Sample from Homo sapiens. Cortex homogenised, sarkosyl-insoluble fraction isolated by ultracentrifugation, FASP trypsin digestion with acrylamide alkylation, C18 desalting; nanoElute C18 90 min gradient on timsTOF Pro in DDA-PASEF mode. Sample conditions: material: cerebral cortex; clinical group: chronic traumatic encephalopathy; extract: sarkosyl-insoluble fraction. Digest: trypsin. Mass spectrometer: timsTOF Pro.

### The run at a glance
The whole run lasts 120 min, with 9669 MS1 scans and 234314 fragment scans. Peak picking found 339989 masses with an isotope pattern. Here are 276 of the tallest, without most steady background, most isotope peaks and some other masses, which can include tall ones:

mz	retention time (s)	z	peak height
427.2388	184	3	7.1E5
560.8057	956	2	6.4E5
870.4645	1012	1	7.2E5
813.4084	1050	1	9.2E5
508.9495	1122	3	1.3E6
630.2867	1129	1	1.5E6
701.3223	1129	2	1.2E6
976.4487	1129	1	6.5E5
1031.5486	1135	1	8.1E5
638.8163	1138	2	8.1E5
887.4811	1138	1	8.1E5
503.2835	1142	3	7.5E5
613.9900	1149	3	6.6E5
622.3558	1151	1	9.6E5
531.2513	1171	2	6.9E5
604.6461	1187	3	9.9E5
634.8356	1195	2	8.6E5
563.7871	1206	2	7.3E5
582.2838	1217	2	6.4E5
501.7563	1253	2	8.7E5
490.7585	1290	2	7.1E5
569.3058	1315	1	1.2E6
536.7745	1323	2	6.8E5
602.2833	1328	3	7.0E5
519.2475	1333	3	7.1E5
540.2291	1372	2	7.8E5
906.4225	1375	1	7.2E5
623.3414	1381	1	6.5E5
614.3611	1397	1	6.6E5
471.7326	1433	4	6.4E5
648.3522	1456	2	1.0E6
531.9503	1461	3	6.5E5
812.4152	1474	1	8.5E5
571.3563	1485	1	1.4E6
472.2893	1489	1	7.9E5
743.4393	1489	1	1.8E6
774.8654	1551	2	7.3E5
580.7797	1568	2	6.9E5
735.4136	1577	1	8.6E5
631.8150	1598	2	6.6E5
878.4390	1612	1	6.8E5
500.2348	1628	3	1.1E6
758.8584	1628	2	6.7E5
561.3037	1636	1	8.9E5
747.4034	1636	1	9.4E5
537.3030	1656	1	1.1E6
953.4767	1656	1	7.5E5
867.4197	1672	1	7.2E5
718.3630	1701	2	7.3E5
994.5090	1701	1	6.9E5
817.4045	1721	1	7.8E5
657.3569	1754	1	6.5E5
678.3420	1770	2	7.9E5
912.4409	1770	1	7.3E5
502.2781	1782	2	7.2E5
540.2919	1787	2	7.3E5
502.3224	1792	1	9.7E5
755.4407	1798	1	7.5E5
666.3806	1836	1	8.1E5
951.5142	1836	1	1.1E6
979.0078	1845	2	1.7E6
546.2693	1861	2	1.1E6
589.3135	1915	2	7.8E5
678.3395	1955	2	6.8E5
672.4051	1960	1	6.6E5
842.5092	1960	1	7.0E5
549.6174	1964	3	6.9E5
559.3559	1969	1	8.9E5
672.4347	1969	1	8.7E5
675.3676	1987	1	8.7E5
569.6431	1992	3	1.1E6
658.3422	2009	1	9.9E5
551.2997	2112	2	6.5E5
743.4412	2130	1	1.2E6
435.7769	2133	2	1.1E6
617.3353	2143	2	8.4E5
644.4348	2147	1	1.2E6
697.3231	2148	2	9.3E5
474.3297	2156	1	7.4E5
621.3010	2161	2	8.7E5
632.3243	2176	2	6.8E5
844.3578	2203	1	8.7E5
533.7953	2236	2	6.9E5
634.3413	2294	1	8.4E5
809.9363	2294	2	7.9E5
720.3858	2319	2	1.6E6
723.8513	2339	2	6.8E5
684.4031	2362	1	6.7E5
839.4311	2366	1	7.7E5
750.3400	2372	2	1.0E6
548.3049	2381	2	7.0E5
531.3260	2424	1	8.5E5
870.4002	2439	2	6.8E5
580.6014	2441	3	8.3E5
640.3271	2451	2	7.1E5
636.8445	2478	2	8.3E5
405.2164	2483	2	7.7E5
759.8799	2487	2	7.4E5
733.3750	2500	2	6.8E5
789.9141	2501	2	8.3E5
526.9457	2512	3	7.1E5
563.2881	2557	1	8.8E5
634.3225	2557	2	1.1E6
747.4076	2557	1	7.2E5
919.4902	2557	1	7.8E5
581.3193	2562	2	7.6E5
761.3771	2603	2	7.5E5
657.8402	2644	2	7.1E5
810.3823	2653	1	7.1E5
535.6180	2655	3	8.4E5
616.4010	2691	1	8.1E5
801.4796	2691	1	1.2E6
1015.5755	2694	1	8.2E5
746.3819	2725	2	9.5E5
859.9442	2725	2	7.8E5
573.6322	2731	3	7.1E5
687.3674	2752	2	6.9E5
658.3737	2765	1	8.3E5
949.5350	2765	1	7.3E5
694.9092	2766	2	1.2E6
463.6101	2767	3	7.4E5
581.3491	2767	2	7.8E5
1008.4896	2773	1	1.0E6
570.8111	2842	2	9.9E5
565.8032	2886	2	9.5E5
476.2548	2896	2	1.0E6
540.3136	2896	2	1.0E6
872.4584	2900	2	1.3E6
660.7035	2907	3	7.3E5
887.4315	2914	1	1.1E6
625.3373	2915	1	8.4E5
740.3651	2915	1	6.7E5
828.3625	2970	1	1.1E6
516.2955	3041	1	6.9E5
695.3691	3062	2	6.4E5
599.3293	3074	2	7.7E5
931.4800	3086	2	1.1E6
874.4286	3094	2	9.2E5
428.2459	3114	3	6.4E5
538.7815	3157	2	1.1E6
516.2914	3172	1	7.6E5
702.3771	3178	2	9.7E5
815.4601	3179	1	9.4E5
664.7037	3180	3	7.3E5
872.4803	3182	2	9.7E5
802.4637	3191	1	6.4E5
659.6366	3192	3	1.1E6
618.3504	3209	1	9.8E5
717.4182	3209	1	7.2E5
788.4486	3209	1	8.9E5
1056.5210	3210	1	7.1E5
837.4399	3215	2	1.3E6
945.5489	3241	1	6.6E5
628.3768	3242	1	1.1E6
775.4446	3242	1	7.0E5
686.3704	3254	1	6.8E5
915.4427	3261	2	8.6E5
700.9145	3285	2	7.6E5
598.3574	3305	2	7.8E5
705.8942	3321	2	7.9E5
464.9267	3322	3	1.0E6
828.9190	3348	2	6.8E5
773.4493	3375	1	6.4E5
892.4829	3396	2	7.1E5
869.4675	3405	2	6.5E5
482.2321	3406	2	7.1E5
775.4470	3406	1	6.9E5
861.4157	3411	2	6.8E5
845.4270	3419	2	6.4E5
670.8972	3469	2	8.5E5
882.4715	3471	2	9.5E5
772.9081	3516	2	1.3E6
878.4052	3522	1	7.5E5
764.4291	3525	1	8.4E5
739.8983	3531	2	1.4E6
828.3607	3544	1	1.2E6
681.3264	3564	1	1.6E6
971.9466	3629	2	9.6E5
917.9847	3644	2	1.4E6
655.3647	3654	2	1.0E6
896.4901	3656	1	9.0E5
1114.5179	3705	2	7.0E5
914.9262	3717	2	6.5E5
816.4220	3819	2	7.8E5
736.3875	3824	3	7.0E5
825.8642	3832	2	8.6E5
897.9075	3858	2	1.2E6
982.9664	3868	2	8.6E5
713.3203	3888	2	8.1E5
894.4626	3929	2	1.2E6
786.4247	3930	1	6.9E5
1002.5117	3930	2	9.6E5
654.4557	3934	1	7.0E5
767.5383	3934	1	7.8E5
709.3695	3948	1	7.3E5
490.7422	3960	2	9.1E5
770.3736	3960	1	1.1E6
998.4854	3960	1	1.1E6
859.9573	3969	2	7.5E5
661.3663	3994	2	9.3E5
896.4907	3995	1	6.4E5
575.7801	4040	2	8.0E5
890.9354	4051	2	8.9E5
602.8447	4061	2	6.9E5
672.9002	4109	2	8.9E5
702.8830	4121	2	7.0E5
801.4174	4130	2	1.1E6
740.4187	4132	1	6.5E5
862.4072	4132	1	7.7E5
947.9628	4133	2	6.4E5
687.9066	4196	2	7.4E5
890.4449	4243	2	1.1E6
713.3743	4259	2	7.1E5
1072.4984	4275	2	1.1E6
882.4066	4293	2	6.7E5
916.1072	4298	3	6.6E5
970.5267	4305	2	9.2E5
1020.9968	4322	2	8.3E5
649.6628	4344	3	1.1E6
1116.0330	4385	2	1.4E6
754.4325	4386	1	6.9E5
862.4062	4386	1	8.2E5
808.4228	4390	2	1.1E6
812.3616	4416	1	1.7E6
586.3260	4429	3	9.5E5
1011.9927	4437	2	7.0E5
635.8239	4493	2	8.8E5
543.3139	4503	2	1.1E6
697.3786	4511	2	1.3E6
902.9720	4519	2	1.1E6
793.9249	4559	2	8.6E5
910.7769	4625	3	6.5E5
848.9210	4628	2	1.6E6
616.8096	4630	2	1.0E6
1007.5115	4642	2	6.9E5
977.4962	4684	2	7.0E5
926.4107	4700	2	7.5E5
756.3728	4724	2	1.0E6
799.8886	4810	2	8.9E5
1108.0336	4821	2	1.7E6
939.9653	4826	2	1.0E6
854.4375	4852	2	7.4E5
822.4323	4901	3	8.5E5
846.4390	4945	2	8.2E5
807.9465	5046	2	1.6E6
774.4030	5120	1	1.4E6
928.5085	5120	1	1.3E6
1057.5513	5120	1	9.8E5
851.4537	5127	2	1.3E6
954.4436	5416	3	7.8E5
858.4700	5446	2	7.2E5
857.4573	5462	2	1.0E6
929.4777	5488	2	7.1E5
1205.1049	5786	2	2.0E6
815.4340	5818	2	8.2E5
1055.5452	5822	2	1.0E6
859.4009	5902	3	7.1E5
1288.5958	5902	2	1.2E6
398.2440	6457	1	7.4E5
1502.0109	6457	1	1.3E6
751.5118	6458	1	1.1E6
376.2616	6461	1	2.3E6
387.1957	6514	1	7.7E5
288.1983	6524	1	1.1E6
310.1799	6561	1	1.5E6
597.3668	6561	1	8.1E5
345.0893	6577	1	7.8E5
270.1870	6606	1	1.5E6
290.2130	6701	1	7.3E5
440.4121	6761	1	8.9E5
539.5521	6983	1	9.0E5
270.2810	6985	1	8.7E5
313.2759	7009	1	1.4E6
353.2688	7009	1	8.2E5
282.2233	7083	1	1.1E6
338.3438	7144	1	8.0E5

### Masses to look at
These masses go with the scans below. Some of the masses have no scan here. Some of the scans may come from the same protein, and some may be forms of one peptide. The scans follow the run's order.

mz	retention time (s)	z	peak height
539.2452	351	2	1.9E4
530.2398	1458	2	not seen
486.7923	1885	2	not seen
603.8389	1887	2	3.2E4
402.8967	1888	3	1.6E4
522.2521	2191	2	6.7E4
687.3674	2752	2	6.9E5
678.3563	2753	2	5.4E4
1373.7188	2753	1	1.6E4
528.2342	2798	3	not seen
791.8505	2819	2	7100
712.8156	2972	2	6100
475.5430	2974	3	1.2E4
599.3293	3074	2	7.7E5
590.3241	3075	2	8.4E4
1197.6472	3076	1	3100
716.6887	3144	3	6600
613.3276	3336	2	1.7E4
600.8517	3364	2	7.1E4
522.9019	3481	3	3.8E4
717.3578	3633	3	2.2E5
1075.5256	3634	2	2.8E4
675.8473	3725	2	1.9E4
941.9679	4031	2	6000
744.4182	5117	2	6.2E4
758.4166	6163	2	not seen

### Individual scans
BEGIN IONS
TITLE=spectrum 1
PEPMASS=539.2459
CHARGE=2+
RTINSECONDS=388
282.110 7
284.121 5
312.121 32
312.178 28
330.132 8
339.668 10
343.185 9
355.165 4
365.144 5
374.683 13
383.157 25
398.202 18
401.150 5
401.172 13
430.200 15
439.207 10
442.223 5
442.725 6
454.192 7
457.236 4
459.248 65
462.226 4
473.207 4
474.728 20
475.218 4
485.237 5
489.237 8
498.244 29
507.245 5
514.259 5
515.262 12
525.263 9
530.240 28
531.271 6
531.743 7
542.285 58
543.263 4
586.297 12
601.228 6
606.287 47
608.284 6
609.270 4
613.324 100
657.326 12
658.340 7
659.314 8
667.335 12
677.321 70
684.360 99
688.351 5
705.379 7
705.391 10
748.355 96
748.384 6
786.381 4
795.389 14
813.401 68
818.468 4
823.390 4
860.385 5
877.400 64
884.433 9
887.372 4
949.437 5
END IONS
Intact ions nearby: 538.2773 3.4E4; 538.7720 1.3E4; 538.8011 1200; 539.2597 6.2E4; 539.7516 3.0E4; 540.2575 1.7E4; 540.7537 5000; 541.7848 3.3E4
Ions assigned: [(312.178, "y2 +HR"), (459.248, "y3 +F"), (606.287, "y4 +M[Oxidation]"), (677.321, "y5 +A"), (748.355, "y6 +A"), (374.683, "y6++"), (877.400, "y7 +E"), (439.207, "y7++"), (474.728, "y8++ +A"), (330.132, "b3 +EAE"), (401.172, "b4 +A"), (442.223, "y3-NH3"), (542.285, "y4-CH4SO"), (613.324, "y5-CH4SO"), (684.360, "y6-CH4SO"), (813.401, "y7-CH4SO"), (860.385, "y7-NH3"), (430.200, "y7-H2O++"), (442.725, "y8-CH4SO++"), (312.121, "b3-H2O"), (383.157, "b4-H2O"), (454.192, "b5-H2O"), (601.228, "b6-H2O"), (507.245, "precursor-CH4SO++"), (530.240, "precursor-H2O++")]
Matches:
1) EAEAAM[Oxidation]FHR (0.99)

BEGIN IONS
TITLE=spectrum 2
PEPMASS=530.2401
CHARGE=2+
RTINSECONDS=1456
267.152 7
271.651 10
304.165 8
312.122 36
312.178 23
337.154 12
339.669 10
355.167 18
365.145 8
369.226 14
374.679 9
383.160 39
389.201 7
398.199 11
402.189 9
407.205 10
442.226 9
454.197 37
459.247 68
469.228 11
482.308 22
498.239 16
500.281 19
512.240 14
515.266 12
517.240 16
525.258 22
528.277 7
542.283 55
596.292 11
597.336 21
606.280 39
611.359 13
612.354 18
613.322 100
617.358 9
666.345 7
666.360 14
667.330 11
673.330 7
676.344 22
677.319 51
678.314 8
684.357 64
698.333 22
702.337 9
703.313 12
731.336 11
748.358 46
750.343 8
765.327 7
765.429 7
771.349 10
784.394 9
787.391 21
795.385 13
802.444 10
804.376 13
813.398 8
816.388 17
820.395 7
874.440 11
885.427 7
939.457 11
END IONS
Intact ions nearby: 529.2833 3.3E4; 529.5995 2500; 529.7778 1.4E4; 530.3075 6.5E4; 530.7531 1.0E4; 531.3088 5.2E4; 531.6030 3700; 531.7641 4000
Relative to scan 1, this peptide measures about 18.01 Da lighter. Recurring here: scan 1's y2, y3, y4, y5, y6 and y6++. Shifted by that mass: scan 1's b3 to 312.122, b4 to 383.160.
Ions assigned: [(312.178, "y2 +HR"), (459.247, "y3 +F"), (606.280, "y4 +M[Oxidation]"), (677.319, "y5 +A"), (748.358, "y6 +A"), (374.679, "y6++"), (312.122, "b3 +[Glu->pyro-Glu]-EAE"), (383.160, "b4 +A"), (454.197, "b5 +A"), (442.226, "y3-NH3"), (542.283, "y4-CH4SO"), (613.322, "y5-CH4SO"), (684.357, "y6-CH4SO"), (731.336, "y6-NH3"), (813.398, "y7-CH4SO"), (365.145, "b4-H2O"), (498.239, "precursor-CH4SO++")]
Matches:
1) [Glu->pyro-Glu]-EAEAAM[Oxidation]FHR (0.55)

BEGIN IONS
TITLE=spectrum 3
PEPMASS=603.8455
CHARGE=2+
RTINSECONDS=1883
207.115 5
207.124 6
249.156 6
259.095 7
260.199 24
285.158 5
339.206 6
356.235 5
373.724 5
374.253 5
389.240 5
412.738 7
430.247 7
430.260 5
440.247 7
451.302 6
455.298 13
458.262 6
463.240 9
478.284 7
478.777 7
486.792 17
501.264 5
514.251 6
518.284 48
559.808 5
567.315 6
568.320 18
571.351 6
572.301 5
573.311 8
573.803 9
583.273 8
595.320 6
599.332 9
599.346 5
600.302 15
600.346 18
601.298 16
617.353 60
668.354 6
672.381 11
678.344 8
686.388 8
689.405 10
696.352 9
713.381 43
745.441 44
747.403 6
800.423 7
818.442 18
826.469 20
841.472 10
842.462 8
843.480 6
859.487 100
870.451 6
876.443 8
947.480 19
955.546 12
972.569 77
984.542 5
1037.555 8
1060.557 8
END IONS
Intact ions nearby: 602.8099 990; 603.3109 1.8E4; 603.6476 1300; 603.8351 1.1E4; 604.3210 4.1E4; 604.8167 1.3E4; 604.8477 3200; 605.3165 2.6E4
Ions assigned: [(260.199, "y2 +LK"), (389.240, "y3 +E"), (518.284, "y4 +E"), (617.353, "y5 +V"), (745.441, "y6 +K"), (859.487, "y7 +N"), (430.247, "y7++"), (972.569, "y8 +I"), (486.792, "y8++"), (568.320, "y9++ +Y"), (689.405, "b6"), (818.442, "b7 +E"), (947.480, "b8 +E"), (1060.557, "b9 +L"), (501.264, "y4-NH3"), (599.346, "y5-H2O"), (841.472, "y7-H2O"), (842.462, "y7-NH3"), (955.546, "y8-NH3"), (478.284, "y8-NH3++"), (559.808, "y9-NH3++"), (573.311, "b5-NH3"), (672.381, "b6-NH3"), (800.423, "b7-H2O"), (207.115, "a2"), (595.320, "precursor-NH3++"), (455.298, "internal INKV")]
Matches:
1) AYINKVEELK (0.99)

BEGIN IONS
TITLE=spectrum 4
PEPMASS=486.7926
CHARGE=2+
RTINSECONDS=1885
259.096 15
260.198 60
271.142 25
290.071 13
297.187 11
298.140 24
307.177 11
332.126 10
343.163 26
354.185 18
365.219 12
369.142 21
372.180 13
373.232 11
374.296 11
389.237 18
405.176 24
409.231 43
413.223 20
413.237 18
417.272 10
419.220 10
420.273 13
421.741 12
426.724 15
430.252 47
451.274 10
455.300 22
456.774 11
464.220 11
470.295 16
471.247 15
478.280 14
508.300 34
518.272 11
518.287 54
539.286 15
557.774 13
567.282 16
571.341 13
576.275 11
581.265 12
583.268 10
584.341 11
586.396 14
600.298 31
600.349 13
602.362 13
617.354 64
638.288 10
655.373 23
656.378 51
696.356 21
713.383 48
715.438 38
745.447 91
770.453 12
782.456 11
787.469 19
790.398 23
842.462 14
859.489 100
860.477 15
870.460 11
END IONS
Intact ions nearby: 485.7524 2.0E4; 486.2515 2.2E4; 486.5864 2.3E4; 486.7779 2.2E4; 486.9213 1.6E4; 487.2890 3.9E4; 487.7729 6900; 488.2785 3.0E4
Against scan 3, the neutral mass is about 234.11 Da lighter. Shared peaks include scan 3's y2, y3, y4, y5, y6, y7 and y7++. Shifted by that mass: scan 3's b6 to 455.300 (b4 here), b7 to 584.341 (b5 here), b8 to 713.383 (b6 here).
Ions assigned: [(260.198, "y2 +LK"), (389.237, "y3 +E"), (518.287, "y4 +E"), (617.354, "y5 +V"), (745.447, "y6 +K"), (373.232, "y6++"), (859.489, "y7 +N"), (430.252, "y7++"), (455.300, "b4"), (584.341, "b5 +E"), (713.383, "b6 +E"), (842.462, "y7-NH3"), (421.741, "y7-NH3++"), (696.356, "b6-NH3"), (478.280, "precursor-NH3++"), (372.180, "internal EEL"), (471.247, "internal VEEL")]
Matches:
1) INKVEELK (0.99)

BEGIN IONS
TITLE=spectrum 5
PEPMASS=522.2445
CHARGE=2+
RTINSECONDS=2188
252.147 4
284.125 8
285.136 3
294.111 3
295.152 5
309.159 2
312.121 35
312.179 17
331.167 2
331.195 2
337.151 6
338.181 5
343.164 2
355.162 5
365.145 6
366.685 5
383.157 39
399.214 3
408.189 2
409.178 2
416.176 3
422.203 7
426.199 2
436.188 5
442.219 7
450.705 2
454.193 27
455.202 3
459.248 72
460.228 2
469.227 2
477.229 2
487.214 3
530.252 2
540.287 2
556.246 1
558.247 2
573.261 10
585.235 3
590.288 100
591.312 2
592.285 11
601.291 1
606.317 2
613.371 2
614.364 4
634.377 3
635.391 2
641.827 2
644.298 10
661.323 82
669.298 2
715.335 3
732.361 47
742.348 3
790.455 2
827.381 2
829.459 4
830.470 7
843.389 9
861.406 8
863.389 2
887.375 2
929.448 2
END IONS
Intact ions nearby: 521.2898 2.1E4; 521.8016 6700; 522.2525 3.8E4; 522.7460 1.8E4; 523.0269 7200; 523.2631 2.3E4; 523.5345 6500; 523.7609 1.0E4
Ions assigned: [(312.179, "y2 +HR"), (459.248, "y3 +F"), (590.288, "y4 +M"), (661.323, "y5 +A"), (331.167, "y5++"), (732.361, "y6 +A"), (366.685, "y6++"), (861.406, "y7 +E"), (312.121, "b3 +[Glu->pyro-Glu]-EAE"), (383.157, "b4 +A"), (454.193, "b5 +A"), (585.235, "b6 +M"), (295.152, "y2-NH3"), (442.219, "y3-NH3"), (573.261, "y4-NH3"), (644.298, "y5-NH3"), (715.335, "y6-NH3"), (843.389, "y7-H2O"), (422.203, "y7-H2O++"), (294.111, "b3-H2O"), (365.145, "b4-H2O"), (436.188, "b5-H2O"), (284.125, "a3"), (355.162, "a4"), (426.199, "a5"), (285.136, "internal FH"), (343.164, "internal AEAA"), (416.176, "internal MFH"), (487.214, "internal AMFH")]
Matches:
1) [Glu->pyro-Glu]-EAEAAMFHR (0.75)

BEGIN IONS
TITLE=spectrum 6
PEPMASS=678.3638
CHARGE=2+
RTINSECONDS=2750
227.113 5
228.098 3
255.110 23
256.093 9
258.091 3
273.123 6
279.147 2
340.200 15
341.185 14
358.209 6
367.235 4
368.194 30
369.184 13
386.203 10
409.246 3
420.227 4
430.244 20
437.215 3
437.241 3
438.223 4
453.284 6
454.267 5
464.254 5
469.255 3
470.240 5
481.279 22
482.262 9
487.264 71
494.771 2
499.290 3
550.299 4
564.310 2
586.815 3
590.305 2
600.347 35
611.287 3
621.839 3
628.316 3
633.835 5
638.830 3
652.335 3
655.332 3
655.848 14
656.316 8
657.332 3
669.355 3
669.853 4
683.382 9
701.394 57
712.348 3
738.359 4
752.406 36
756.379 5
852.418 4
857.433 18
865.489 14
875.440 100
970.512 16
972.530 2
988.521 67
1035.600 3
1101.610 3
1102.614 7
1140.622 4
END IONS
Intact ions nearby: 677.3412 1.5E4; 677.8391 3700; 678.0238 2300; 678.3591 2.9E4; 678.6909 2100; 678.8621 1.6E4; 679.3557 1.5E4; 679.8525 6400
Ions assigned: [(430.244, "y4"), (487.264, "y5 +G"), (600.347, "y6 +I"), (701.394, "y7 +T"), (875.440, "y8 +C[Propionamide]"), (438.223, "y8++"), (988.521, "y9 +I"), (494.771, "y9++"), (1101.610, "y10 +I"), (255.110, "b3 +NT[Dehydrated]G"), (368.194, "b4 +I"), (481.279, "b5 +I"), (655.332, "b6 +C[Propionamide]"), (756.379, "b7 +T"), (469.255, "y5-H2O"), (470.240, "y5-NH3"), (683.382, "y7-H2O"), (857.433, "y8-H2O"), (970.512, "y9-H2O"), (1140.622, "y11-H2O"), (464.254, "b5-NH3"), (738.359, "b7-H2O"), (852.418, "b8-NH3"), (227.113, "a3"), (340.200, "a4"), (453.284, "a5"), (669.355, "precursor-H2O++"), (669.853, "precursor-NH3++"), (367.235, "internal T[Dehydrated]GII")]
Matches:
1) NT[Dehydrated]GIIC[Propionamide]TIGPASR (0.60)

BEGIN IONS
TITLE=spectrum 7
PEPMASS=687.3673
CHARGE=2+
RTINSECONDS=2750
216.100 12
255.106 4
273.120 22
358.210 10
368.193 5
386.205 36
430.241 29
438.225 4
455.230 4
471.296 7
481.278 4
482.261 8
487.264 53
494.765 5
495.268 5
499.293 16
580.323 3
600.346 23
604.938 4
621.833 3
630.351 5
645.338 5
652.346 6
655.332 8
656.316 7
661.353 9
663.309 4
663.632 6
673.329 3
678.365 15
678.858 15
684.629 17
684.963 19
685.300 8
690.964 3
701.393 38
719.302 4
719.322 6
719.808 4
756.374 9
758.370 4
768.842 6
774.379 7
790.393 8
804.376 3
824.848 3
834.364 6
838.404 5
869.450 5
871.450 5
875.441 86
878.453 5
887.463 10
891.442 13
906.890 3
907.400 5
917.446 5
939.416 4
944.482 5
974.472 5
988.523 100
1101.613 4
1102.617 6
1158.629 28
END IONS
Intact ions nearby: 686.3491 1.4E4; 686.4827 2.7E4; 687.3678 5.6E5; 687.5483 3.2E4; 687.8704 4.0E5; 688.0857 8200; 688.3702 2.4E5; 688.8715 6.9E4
Ions assigned: [(430.241, "y4"), (487.264, "y5 +G"), (600.346, "y6 +I"), (701.393, "y7 +T"), (875.441, "y8 +C[Propionamide]"), (438.225, "y8++"), (988.523, "y9 +I"), (494.765, "y9++"), (1101.613, "y10 +I"), (1158.629, "y11 +G"), (630.351, "y12++ +T"), (216.100, "b2 +NT"), (273.120, "b3 +G"), (386.205, "b4 +I"), (499.293, "b5 +I"), (673.329, "b6 +C[Propionamide]"), (774.379, "b7 +T"), (887.463, "b8 +I"), (944.482, "b9 +G"), (621.833, "y12-NH3++"), (255.106, "b3-H2O"), (368.193, "b4-H2O"), (481.278, "b5-H2O"), (482.261, "b5-NH3"), (655.332, "b6-H2O"), (656.316, "b6-NH3"), (756.374, "b7-H2O"), (869.450, "b8-H2O"), (358.210, "a4"), (471.296, "a5"), (645.338, "a6"), (678.365, "precursor-H2O++"), (678.858, "precursor-NH3++"), (495.268, "y9++ iso1"), (1102.617, "y10 iso1")]
Matches:
1) NTGIIC[Propionamide]TIGPASR (0.99)

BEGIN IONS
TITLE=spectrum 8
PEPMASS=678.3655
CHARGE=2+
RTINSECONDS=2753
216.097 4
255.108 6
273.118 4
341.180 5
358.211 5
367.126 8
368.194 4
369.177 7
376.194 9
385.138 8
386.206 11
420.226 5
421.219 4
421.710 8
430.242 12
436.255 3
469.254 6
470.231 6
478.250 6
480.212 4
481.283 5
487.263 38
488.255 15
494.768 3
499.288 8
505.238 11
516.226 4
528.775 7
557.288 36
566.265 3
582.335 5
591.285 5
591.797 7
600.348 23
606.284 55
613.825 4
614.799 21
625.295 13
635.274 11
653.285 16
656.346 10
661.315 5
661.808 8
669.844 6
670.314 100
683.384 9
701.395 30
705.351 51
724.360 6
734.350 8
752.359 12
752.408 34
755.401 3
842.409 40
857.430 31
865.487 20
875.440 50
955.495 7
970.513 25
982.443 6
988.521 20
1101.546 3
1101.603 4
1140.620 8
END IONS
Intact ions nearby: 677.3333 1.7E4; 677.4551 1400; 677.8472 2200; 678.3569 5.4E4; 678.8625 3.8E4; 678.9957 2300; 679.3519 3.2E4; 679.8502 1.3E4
Ions assigned: none made
Matches: no reliable match

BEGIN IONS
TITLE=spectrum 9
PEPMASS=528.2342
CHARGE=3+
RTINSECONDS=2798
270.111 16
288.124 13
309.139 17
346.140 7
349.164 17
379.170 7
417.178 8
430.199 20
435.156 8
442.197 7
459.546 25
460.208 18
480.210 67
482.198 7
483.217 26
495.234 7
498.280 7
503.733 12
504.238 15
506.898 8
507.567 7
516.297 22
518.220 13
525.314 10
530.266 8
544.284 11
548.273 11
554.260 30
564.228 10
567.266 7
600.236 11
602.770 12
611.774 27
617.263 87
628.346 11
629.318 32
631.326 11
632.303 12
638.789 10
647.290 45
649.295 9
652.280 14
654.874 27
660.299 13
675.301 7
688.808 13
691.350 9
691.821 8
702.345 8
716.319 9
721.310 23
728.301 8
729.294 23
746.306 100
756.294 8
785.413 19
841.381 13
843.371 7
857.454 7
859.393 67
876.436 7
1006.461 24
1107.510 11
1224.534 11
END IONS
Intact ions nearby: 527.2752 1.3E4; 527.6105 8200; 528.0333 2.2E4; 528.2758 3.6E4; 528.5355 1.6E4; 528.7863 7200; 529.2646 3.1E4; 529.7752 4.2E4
Ions assigned: [(349.164, "y2 +C[Propionamide]R"), (480.210, "y3 +M"), (617.263, "y4 +H"), (309.139, "y4++"), (746.306, "y5 +E"), (859.393, "y6 +L"), (430.199, "y6++"), (1006.461, "y7 +F"), (503.733, "y7++"), (1107.510, "y8 +T"), (554.260, "y8++"), (611.774, "y9++ +D"), (647.290, "y10++ +A"), (600.236, "y4-NH3"), (728.301, "y5-H2O"), (729.294, "y5-NH3"), (841.381, "y6-H2O"), (602.770, "y9-H2O++"), (660.299, "b7-CH4SO"), (506.898, "precursor-CH4SO+++"), (435.156, "internal M[Oxidation]ADT"), (504.238, "y7++ iso1")]
Matches:
1) AAM[Oxidation]ADTFLEHMC[Propionamide]R (0.99)

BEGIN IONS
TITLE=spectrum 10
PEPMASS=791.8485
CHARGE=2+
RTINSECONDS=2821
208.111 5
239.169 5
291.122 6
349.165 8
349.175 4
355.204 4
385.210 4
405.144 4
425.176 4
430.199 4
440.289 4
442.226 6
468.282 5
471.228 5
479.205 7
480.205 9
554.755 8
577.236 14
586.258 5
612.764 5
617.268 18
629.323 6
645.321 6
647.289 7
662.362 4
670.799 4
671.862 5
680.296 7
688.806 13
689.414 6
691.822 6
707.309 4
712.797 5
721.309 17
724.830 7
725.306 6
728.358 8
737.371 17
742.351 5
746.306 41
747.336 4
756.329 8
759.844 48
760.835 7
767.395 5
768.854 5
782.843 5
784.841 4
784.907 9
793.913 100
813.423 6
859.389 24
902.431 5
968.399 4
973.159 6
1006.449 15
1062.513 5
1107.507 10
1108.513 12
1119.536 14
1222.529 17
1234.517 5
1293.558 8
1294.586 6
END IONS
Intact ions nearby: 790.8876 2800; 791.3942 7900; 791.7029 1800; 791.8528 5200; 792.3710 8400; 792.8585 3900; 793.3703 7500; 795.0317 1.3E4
Same neutral mass as scan 9, at another charge and at about the same time. Shared peaks include scan 9's y3, y4, y5, y6, y6++, y7, y8 and y10++.
Ions assigned: [(349.165, "y2 +C[Propionamide]R"), (480.205, "y3 +M"), (617.268, "y4 +H"), (746.306, "y5 +E"), (859.389, "y6 +L"), (430.199, "y6++"), (1006.449, "y7 +F"), (1107.507, "y8 +T"), (1222.529, "y9 +D"), (1293.558, "y10 +A"), (647.289, "y10++"), (756.329, "y12++ +AM[Oxidation]"), (577.236, "b6"), (1234.517, "b11"), (759.844, "precursor-CH4SO++"), (782.843, "precursor-H2O++"), (405.144, "internal AM[Oxidation]AD"), (1108.513, "y8 iso1")]
Matches:
1) AAM[Oxidation]ADTFLEHMC[Propionamide]R (0.99)

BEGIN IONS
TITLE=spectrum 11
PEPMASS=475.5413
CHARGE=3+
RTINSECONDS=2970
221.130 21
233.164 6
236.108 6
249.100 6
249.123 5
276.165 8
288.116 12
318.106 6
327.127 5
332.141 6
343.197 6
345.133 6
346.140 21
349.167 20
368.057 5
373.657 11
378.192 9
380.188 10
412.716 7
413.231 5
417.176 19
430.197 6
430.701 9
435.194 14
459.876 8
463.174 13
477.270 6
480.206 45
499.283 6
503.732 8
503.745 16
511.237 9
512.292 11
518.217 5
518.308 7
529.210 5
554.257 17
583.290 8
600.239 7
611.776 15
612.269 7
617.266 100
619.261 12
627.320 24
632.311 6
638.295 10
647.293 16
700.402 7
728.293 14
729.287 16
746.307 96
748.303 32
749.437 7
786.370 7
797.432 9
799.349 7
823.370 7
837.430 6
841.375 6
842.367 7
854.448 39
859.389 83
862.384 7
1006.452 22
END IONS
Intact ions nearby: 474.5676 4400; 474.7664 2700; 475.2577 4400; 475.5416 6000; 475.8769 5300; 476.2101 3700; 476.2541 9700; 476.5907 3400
Against scan 9, the neutral mass is about 158.08 Da lighter. Recurring here: scan 9's y5, y6, y6++, y7, y7++, y8++, y9++ and y10++.
Ions assigned: [(349.167, "y2 +C[Propionamide]R"), (480.206, "y3 +M"), (617.266, "y4 +H"), (746.307, "y5 +E"), (373.657, "y5++"), (859.389, "y6 +L"), (430.197, "y6++"), (1006.452, "y7 +F"), (503.732, "y7++"), (554.257, "y8++ +T"), (611.776, "y9++ +D"), (647.293, "y10++ +A"), (318.106, "b3 +MAD"), (332.141, "y2-NH3"), (463.174, "y3-NH3"), (600.239, "y4-NH3"), (728.293, "y5-H2O"), (729.287, "y5-NH3"), (841.375, "y6-H2O"), (842.367, "y6-NH3"), (221.130, "internal TF-CO"), (249.123, "internal TF")]
Matches:
1) MADTFLEHMC[Propionamide]R (0.99)

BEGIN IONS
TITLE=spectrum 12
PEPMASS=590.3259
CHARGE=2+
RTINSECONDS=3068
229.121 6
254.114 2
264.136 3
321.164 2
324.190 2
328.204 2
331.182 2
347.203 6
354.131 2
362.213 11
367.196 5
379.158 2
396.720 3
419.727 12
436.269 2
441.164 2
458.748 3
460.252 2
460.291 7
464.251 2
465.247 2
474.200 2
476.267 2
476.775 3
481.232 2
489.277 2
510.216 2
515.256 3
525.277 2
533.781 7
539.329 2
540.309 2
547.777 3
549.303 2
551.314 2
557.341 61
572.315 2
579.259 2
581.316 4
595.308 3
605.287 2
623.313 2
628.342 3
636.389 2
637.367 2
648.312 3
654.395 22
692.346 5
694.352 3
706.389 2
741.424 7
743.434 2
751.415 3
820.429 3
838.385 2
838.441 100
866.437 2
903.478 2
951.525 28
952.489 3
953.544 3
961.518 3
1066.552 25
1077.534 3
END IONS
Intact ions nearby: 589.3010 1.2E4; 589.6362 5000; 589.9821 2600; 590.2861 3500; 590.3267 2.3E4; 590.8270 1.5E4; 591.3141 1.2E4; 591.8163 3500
Ions assigned: [(347.203, "y3 +TAR"), (460.291, "y4 +I"), (557.341, "y5 +P"), (654.395, "y6 +P"), (741.424, "y7 +S"), (838.441, "y8 +D[Dehydrated]"), (419.727, "y8++"), (951.525, "y9 +I"), (476.267, "y9++"), (1066.552, "y10 +D"), (533.781, "y10++"), (229.121, "b2 +LD"), (539.329, "y5-H2O"), (540.309, "y5-NH3"), (636.389, "y6-H2O"), (637.367, "y6-NH3"), (362.213, "y7-H2O++"), (820.429, "y8-H2O"), (324.190, "b3-H2O"), (605.287, "b6-H2O"), (581.316, "precursor-H2O++")]
Matches:
1) LDID[Dehydrated]SPPITAR (0.60)
2) LDIDS[Dehydrated]PPITAR (0.30)

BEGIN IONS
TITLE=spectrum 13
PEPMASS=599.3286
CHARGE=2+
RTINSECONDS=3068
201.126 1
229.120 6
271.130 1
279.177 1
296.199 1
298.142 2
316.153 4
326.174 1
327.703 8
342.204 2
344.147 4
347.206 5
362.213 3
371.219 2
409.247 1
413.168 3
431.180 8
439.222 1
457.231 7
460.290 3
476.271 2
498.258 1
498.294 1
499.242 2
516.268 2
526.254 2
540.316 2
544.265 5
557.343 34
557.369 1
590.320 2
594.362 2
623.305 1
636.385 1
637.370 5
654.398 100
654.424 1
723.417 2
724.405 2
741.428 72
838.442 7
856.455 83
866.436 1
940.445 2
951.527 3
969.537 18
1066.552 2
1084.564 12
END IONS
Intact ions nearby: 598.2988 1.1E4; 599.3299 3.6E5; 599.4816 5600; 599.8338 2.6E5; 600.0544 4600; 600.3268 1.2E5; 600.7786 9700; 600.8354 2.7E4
Ions assigned: [(347.206, "y3 +TAR"), (460.290, "y4 +I"), (557.343, "y5 +P"), (279.177, "y5++"), (654.398, "y6 +P"), (327.703, "y6++"), (741.428, "y7 +S"), (371.219, "y7++"), (856.455, "y8 +D"), (969.537, "y9 +I"), (1084.564, "y10 +D"), (229.120, "b2 +LD"), (342.204, "b3 +I"), (457.231, "b4 +D"), (544.265, "b5 +S"), (540.316, "y5-NH3"), (636.385, "y6-H2O"), (637.370, "y6-NH3"), (723.417, "y7-H2O"), (724.405, "y7-NH3"), (362.213, "y7-H2O++"), (838.442, "y8-H2O"), (951.527, "y9-H2O"), (476.271, "y9-H2O++"), (1066.552, "y10-H2O"), (439.222, "b4-H2O"), (526.254, "b5-H2O"), (623.305, "b6-H2O"), (201.126, "a2"), (516.268, "a5"), (590.320, "precursor-H2O++"), (298.142, "internal IDS-H2O"), (316.153, "internal IDS"), (344.147, "internal DID"), (409.247, "internal PPIT"), (431.180, "internal DIDS")]
Matches:
1) LDIDSPPITAR (0.99)

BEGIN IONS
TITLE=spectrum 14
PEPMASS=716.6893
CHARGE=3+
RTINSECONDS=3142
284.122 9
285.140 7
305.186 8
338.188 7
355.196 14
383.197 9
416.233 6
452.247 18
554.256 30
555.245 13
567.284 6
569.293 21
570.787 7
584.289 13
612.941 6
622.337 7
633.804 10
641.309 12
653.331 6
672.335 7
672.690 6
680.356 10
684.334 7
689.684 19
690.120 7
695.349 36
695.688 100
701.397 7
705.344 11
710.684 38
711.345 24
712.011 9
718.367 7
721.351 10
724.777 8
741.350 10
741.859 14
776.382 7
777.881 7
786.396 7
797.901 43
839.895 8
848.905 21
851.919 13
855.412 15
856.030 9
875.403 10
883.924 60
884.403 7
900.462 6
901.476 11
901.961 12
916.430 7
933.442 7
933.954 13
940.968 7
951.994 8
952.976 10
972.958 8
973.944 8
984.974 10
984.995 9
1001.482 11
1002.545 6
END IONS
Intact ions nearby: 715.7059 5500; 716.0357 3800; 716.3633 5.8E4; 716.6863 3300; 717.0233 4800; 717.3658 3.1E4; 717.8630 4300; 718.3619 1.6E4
Ions assigned: [(305.186, "y3 +TGK"), (452.247, "y4 +F"), (567.284, "y5 +D"), (680.356, "y6 +L"), (884.403, "y8 +GM[Oxidation]"), (569.293, "y10++ +RP"), (633.804, "y11++ +E"), (684.334, "y12++ +T"), (741.350, "y13++ +N"), (797.901, "y14++ +I"), (855.412, "y15++ +D"), (883.924, "y16++ +G"), (933.442, "y17++ +V"), (554.256, "b6"), (584.289, "b11++"), (848.905, "b16++"), (972.958, "b18++ +FT"), (1001.482, "b19++ +G"), (851.919, "y16-CH4SO++"), (875.403, "y16-NH3++"), (839.895, "b16-H2O++"), (695.349, "precursor-CH4SO+++"), (710.684, "precursor-H2O+++")]
Matches:
1) QAT[Dehydrated]VGDINTERPGM[Oxidation]LDFTGK (0.50)
2) QAT[Dehydrated]VGDINTERP[Oxidation]GMLDFTGK (0.35)

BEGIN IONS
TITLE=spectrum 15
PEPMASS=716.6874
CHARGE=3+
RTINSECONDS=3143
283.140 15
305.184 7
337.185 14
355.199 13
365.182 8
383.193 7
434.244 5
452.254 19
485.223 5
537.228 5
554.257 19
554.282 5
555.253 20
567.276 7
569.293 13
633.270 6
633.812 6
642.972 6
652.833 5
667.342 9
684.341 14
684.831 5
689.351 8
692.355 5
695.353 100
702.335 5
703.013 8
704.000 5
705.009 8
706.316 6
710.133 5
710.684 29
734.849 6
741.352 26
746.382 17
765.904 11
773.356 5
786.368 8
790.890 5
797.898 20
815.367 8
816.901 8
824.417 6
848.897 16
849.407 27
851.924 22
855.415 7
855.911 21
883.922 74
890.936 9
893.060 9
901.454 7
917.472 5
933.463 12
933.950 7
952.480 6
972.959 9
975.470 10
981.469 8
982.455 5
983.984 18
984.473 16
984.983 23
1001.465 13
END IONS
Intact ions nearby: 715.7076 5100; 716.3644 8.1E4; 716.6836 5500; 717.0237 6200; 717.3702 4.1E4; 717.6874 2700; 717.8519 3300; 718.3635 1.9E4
Ions assigned: [(305.184, "y3 +TGK"), (452.254, "y4 +F"), (567.276, "y5 +D"), (981.469, "y9"), (569.293, "y10++ +R"), (633.812, "y11++ +E"), (684.341, "y12++ +T"), (741.352, "y13++ +N"), (797.898, "y14++ +I"), (855.415, "y15++ +D"), (883.922, "y16++ +G"), (933.463, "y17++ +V"), (283.140, "b3 +QAT[Dehydrated]"), (554.257, "b6 +VGD"), (667.342, "b7 +I"), (734.849, "b14++"), (848.897, "b16++ +LD"), (972.959, "b18++ +FT"), (1001.465, "b19++ +G"), (434.244, "y4-H2O"), (365.182, "b4-NH3"), (537.228, "b6-NH3"), (710.684, "precursor-H2O+++")]
Matches:
1) QAT[Dehydrated]VGDINTERP[Oxidation]GMLDFTGK (0.50)
2) QAT[Dehydrated]VGDINTERPGM[Oxidation]LDFTGK (0.30)

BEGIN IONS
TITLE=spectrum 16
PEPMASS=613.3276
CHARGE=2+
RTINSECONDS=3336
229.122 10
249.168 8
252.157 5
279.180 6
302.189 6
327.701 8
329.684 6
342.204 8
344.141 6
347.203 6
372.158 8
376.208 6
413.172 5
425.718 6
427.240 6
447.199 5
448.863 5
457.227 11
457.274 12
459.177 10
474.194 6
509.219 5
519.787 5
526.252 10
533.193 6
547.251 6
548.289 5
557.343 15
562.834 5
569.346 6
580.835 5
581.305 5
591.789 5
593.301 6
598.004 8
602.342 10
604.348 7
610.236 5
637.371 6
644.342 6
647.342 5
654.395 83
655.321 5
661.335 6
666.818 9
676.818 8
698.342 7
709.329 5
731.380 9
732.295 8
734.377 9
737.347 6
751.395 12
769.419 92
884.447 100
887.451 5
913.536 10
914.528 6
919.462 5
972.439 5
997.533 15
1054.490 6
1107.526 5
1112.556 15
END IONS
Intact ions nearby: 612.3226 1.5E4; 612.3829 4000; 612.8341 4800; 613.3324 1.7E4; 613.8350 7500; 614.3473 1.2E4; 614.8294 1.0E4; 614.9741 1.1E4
Relative to scan 13, this peptide measures about 28.00 Da heavier. The peaks in common include that scan's b2, b3, b4, y3, y5, y6 and y6++. Shifted by that mass: that scan's y7 to 769.419, y8 to 884.447, y9 to 997.533, y10 to 1112.556.
Ions assigned: [(347.203, "y3 +TAR"), (557.343, "y5 +PI"), (654.395, "y6 +P"), (327.701, "y6++"), (769.419, "y7 +S[Formyl]"), (884.447, "y8 +D"), (997.533, "y9 +I"), (1112.556, "y10 +D"), (229.122, "b2 +LD"), (342.204, "b3 +I"), (457.227, "b4 +D"), (637.371, "y6-NH3"), (376.208, "y7-H2O++")]
Matches:
1) LDIDS[Formyl]PPITAR (0.90)

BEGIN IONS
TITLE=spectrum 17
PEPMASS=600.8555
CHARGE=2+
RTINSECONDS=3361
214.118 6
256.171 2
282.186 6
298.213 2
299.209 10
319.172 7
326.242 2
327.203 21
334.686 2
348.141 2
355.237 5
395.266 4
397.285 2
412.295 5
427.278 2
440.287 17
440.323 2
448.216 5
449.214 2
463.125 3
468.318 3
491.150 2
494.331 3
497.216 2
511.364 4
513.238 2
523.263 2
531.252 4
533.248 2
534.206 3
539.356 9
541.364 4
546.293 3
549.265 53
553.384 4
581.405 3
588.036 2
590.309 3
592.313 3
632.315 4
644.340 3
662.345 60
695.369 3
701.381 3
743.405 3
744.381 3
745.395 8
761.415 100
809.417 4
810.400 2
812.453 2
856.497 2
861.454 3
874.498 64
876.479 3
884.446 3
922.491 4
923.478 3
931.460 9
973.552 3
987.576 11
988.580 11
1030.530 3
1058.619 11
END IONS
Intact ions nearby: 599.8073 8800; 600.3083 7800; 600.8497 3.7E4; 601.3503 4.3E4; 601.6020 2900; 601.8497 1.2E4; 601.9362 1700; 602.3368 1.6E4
Ions assigned: [(319.172, "y3 +SGR"), (448.216, "y4 +E"), (549.265, "y5 +T"), (662.345, "y6 +L"), (761.415, "y7 +V"), (874.498, "y8 +I"), (987.576, "y9 +L"), (1058.619, "y10 +A"), (214.118, "b3 +AAA"), (327.203, "b4 +L"), (440.287, "b5 +I"), (539.356, "b6 +V"), (531.252, "y5-H2O"), (644.340, "y6-H2O"), (743.405, "y7-H2O"), (744.381, "y7-NH3"), (856.497, "y8-H2O"), (299.209, "a4"), (511.364, "a6"), (298.213, "internal ALI"), (326.242, "internal LIV"), (988.580, "y9 iso1")]
Matches:
1) AAALIVLTESGR (0.99)

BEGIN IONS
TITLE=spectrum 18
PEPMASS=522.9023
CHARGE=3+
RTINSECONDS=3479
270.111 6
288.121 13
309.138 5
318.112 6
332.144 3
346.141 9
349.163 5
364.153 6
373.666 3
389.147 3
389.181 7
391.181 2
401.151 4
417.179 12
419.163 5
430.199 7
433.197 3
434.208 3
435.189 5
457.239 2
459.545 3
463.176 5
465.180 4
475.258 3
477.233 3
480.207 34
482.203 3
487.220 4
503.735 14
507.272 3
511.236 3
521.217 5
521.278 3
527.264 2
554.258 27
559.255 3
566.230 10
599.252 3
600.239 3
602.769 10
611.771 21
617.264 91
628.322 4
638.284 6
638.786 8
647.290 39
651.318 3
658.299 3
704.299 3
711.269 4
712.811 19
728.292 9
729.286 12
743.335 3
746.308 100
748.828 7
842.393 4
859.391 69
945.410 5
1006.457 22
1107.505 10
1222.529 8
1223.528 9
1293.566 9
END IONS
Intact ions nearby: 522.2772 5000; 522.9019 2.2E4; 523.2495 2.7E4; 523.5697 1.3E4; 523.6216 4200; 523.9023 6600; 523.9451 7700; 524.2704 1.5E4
Against scan 9, this peptide measures about 16.00 Da lighter. Recurring here: scan 9's y6, y6++, y7, y7++, y8, y8++, y9++ and y10++.
Ions assigned: [(349.163, "y2 +C[Propionamide]R"), (480.207, "y3 +M"), (617.264, "y4 +H"), (309.138, "y4++"), (746.308, "y5 +E"), (859.391, "y6 +L"), (430.199, "y6++"), (1006.457, "y7 +F"), (503.735, "y7++"), (1107.505, "y8 +T"), (554.258, "y8++"), (1222.529, "y9 +D"), (611.771, "y9++"), (1293.566, "y10 +A"), (647.290, "y10++"), (712.811, "y11++ +M"), (332.144, "y2-NH3"), (463.176, "y3-NH3"), (599.252, "y4-H2O"), (600.239, "y4-NH3"), (728.292, "y5-H2O"), (729.286, "y5-NH3"), (602.769, "y9-H2O++"), (638.284, "y10-H2O++"), (638.786, "y10-NH3++"), (704.299, "y11-NH3++"), (270.111, "internal ADT-H2O"), (288.121, "internal ADT"), (318.112, "internal MAD"), (346.141, "internal DTF-H2O"), (364.153, "internal DTF"), (389.147, "internal AMAD"), (435.189, "internal ADTF"), (477.233, "internal DTFL"), (511.236, "internal LEHM"), (527.264, "internal FLEH"), (1223.528, "y9 iso1")]
Matches:
1) AAMADTFLEHMC[Propionamide]R (0.99)

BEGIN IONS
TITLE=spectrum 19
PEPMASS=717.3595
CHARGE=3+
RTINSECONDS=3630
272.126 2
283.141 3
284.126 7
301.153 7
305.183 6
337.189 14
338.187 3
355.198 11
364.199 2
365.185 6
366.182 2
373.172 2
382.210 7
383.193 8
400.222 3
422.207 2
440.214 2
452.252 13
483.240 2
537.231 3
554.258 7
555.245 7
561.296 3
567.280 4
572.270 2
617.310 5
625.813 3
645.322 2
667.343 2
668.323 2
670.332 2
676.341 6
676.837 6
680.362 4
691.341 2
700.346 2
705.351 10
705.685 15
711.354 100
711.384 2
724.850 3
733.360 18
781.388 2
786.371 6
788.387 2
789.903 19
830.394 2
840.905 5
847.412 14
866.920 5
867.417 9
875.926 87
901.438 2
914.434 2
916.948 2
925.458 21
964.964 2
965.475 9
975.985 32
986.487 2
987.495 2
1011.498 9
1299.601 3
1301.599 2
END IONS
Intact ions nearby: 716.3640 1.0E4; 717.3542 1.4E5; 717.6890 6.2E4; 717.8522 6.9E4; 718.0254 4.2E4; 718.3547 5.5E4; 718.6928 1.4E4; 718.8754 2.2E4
Ions assigned: [(305.183, "y3 +TGK"), (452.252, "y4 +F"), (567.280, "y5 +D"), (680.362, "y6 +L"), (965.475, "y9 +PGM"), (483.240, "y9++"), (561.296, "y10++ +R"), (625.813, "y11++ +E"), (676.341, "y12++ +T"), (733.360, "y13++ +N"), (789.903, "y14++ +I"), (847.412, "y15++ +D"), (875.926, "y16++ +G"), (925.458, "y17++ +V"), (975.985, "y18++ +T"), (1011.498, "y19++ +A"), (301.153, "b3 +QAT"), (400.222, "b4 +V"), (572.270, "b6 +GD"), (670.332, "b13++"), (617.310, "y11-NH3++"), (724.850, "y13-NH3++"), (866.920, "y16-H2O++"), (867.417, "y16-NH3++"), (916.948, "y17-NH3++"), (283.141, "b3-H2O"), (284.126, "b3-NH3"), (382.210, "b4-H2O"), (383.193, "b4-NH3"), (440.214, "b5-NH3"), (554.258, "b6-H2O"), (555.245, "b6-NH3"), (667.343, "b7-H2O"), (668.323, "b7-NH3"), (781.388, "b8-H2O"), (840.905, "b16-H2O++"), (914.434, "b17-H2O++"), (964.964, "b18-H2O++"), (711.354, "precursor-H2O+++"), (272.126, "internal VGD"), (373.172, "internal TVGD"), (676.837, "y12++ iso1")]
Matches:
1) QATVGDINTERPGMLDFTGK (0.99)

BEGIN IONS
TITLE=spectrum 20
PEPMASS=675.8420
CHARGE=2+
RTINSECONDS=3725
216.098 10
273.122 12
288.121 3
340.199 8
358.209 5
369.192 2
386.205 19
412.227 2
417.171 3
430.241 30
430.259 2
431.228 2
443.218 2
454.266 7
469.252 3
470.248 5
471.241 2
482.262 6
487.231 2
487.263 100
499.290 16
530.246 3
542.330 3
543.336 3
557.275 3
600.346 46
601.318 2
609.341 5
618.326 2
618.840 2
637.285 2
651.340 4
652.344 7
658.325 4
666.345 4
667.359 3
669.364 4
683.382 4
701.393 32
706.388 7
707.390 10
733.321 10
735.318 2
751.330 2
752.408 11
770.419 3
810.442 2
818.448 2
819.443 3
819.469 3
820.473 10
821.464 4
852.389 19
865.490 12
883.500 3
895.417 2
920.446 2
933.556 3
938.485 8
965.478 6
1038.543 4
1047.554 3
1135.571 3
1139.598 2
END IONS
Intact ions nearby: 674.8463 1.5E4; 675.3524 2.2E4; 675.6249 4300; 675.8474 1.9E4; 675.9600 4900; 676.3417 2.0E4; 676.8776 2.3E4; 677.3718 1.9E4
Relative to scan 7, the neutral mass is about 23.05 Da lighter. Recurring here: scan 7's b2, b3, b4, b5, y4, y5, y6 and y7. Shifted by that mass: that scan's b7 to 751.330, y8 to 852.389, y9 to 965.478, y11 to 1135.571.
Ions assigned: [(430.241, "y4"), (487.263, "y5 +G"), (600.346, "y6 +I"), (701.393, "y7 +T"), (852.389, "y8 +C[Trioxidation]"), (965.478, "y9 +I"), (1135.571, "y11 +GI"), (216.098, "b2 +NT"), (273.122, "b3 +G"), (386.205, "b4 +I"), (499.290, "b5 +I"), (751.330, "b7 +C[Trioxidation]T"), (412.227, "y4-H2O"), (469.252, "y5-H2O"), (683.382, "y7-H2O"), (482.262, "b5-NH3"), (733.321, "b7-H2O"), (358.209, "a4")]
Matches:
1) NTGIIC[Trioxidation]TIGPASR (0.90)

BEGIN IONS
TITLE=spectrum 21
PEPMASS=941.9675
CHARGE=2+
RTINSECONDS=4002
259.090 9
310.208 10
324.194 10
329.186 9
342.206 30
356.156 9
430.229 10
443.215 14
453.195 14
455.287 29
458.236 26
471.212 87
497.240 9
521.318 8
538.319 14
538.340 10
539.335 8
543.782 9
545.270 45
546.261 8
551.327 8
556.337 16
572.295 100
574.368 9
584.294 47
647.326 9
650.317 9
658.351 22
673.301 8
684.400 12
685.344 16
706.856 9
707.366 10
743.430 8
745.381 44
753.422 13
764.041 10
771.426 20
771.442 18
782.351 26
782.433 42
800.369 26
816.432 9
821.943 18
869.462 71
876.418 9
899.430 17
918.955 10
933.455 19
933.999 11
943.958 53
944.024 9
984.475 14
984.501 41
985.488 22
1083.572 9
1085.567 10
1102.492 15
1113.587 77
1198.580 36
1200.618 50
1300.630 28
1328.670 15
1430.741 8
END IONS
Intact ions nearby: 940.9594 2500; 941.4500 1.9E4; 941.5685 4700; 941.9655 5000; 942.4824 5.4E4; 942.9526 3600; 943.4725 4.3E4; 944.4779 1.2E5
Ions assigned: none made
Matches: unassigned

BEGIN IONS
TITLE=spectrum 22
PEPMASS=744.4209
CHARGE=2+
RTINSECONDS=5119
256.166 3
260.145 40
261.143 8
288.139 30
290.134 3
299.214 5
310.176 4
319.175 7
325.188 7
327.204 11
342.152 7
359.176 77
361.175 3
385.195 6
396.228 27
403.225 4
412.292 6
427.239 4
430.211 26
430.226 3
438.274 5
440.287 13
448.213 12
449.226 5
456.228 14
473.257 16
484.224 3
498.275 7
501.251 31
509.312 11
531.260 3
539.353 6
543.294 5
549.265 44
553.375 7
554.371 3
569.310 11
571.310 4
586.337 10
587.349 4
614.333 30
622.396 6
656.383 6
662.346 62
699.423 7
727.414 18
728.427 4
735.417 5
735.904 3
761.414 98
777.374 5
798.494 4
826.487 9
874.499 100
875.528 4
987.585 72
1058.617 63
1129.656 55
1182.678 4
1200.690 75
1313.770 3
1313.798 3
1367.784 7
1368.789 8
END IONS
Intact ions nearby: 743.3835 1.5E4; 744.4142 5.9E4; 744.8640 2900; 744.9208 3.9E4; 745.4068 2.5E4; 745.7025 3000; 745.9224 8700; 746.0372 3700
Relative to scan 17, this peptide measures about 287.13 Da heavier. The peaks in common include that scan's y3, y4, y5, y6, y7, y8, y9 and y10. Shifted by that mass: that scan's b3 to 501.251 (b5 here), b4 to 614.333 (b6 here), b5 to 727.414 (b7 here), b6 to 826.487 (b8 here).
Ions assigned: [(319.175, "y3 +SGR"), (448.213, "y4 +E"), (549.265, "y5 +T"), (662.346, "y6 +L"), (761.414, "y7 +V"), (874.499, "y8 +I"), (987.585, "y9 +L"), (1058.617, "y10 +A"), (1129.656, "y11 +A"), (1200.690, "y12 +A"), (1313.770, "y13 +L"), (288.139, "b2 +C[Propionamide]L"), (359.176, "b3 +A"), (430.211, "b4 +A"), (501.251, "b5 +A"), (614.333, "b6 +L"), (727.414, "b7 +I"), (826.487, "b8 +V"), (531.260, "y5-H2O"), (1182.678, "y12-H2O"), (260.145, "a2"), (473.257, "a5"), (586.337, "a6"), (699.423, "a7"), (798.494, "a8"), (735.417, "precursor-H2O++"), (735.904, "precursor-NH3++"), (256.166, "internal LAA"), (327.204, "internal LAAA")]
Matches:
1) C[Propionamide]LAAALIVLTESGR (0.99)

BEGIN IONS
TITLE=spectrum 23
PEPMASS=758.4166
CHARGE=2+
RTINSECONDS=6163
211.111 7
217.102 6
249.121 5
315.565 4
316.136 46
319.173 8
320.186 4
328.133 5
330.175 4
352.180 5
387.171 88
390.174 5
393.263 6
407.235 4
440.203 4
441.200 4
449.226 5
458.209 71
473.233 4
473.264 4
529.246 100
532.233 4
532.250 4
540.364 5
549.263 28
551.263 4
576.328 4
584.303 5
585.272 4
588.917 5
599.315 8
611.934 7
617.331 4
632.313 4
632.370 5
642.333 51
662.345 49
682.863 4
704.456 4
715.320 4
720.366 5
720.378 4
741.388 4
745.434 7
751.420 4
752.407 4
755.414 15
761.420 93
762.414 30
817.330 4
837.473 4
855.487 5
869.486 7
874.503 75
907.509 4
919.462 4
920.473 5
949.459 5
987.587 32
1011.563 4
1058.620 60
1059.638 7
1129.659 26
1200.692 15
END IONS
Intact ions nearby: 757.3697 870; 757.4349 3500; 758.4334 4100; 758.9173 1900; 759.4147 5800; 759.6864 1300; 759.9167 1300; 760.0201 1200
Against scan 22, this peptide measures about 27.99 Da heavier. Recurring here: scan 22's y5, y6, y7, y8, y9, y10, y11 and y12. Moved by the same mass: scan 22's b2 to 316.136, b3 to 387.171, b4 to 458.209, b5 to 529.246, b6 to 642.333.
Ions assigned: [(319.173, "y3 +SGR"), (549.263, "y5 +TE"), (662.345, "y6 +L"), (761.420, "y7 +V"), (874.503, "y8 +I"), (987.587, "y9 +L"), (1058.620, "y10 +A"), (1129.659, "y11 +A"), (1200.692, "y12 +A"), (316.136, "b2 +[Formyl]-C[Propionamide]L"), (387.171, "b3 +A"), (458.209, "b4 +A"), (529.246, "b5 +A"), (642.333, "b6 +L"), (755.414, "b7 +I"), (532.233, "y5-NH3"), (440.203, "b4-H2O")]
Matches:
1) [Formyl]-C[Propionamide]LAAALIVLTESGR (0.90)

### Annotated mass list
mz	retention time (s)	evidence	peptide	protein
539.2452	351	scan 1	EAEAAM[Oxidation]FHR	a variant or close relative of PKM
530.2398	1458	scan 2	[Glu->pyro-Glu]-EAEAAM[Oxidation]FHR (uncertain)	a variant or close relative of PKM, if the peptide is right
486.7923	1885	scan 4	INKVEELK	DBI
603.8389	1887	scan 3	AYINKVEELK	DBI
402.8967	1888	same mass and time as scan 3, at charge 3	AYINKVEELK	DBI
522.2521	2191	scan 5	[Glu->pyro-Glu]-EAEAAMFHR (uncertain)	a variant or close relative of PKM, if the peptide is right
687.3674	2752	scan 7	NTGIIC[Propionamide]TIGPASR	PKM
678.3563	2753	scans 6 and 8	NT[Dehydrated]GIIC[Propionamide]TIGPASR (uncertain)	PKM, if the peptide is right
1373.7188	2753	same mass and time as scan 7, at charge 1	NTGIIC[Propionamide]TIGPASR	PKM
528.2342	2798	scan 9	AAM[Oxidation]ADTFLEHMC[Propionamide]R	PKM
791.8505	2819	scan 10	AAM[Oxidation]ADTFLEHMC[Propionamide]R	PKM
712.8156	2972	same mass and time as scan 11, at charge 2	MADTFLEHMC[Propionamide]R	PKM
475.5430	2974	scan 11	MADTFLEHMC[Propionamide]R	PKM
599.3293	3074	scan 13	LDIDSPPITAR	PKM
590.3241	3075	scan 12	LDID[Dehydrated]SPPITAR (site uncertain)	PKM
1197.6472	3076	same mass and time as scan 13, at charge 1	LDIDSPPITAR	PKM
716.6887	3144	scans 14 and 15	QAT[Dehydrated]VGDINTERP[Oxidation]GMLDFTGK (only a guess)	DBI, if the peptide is right
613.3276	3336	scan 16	LDIDS[Formyl]PPITAR	PKM
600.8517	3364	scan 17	AAALIVLTESGR	a variant or close relative of PKM
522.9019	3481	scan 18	AAMADTFLEHMC[Propionamide]R	PKM
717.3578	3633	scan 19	QATVGDINTERPGMLDFTGK	DBI
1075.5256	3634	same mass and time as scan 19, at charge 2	QATVGDINTERPGMLDFTGK	DBI
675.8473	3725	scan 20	NTGIIC[Trioxidation]TIGPASR	PKM
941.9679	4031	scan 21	unknown	-
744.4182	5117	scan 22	C[Propionamide]LAAALIVLTESGR	a variant or close relative of PKM
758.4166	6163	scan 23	[Formyl]-C[Propionamide]LAAALIVLTESGR	a variant or close relative of PKM

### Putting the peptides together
- Scans 1, 7, 9, 10, 11, 12, 13, 16, 17, 18, 20, 22 and 23: 7 peptides of Pyruvate kinase PKM (PKM, P14618) or of its close relatives. Scans 2, 5 and 6 may belong here too.
- Scans 3, 4, 14 and 19: 3 peptides of Acyl-CoA-binding protein (DBI, P07108). These scans cover residues 34-53 and 73-82 of its 87 residues. Scan 15 may belong here too.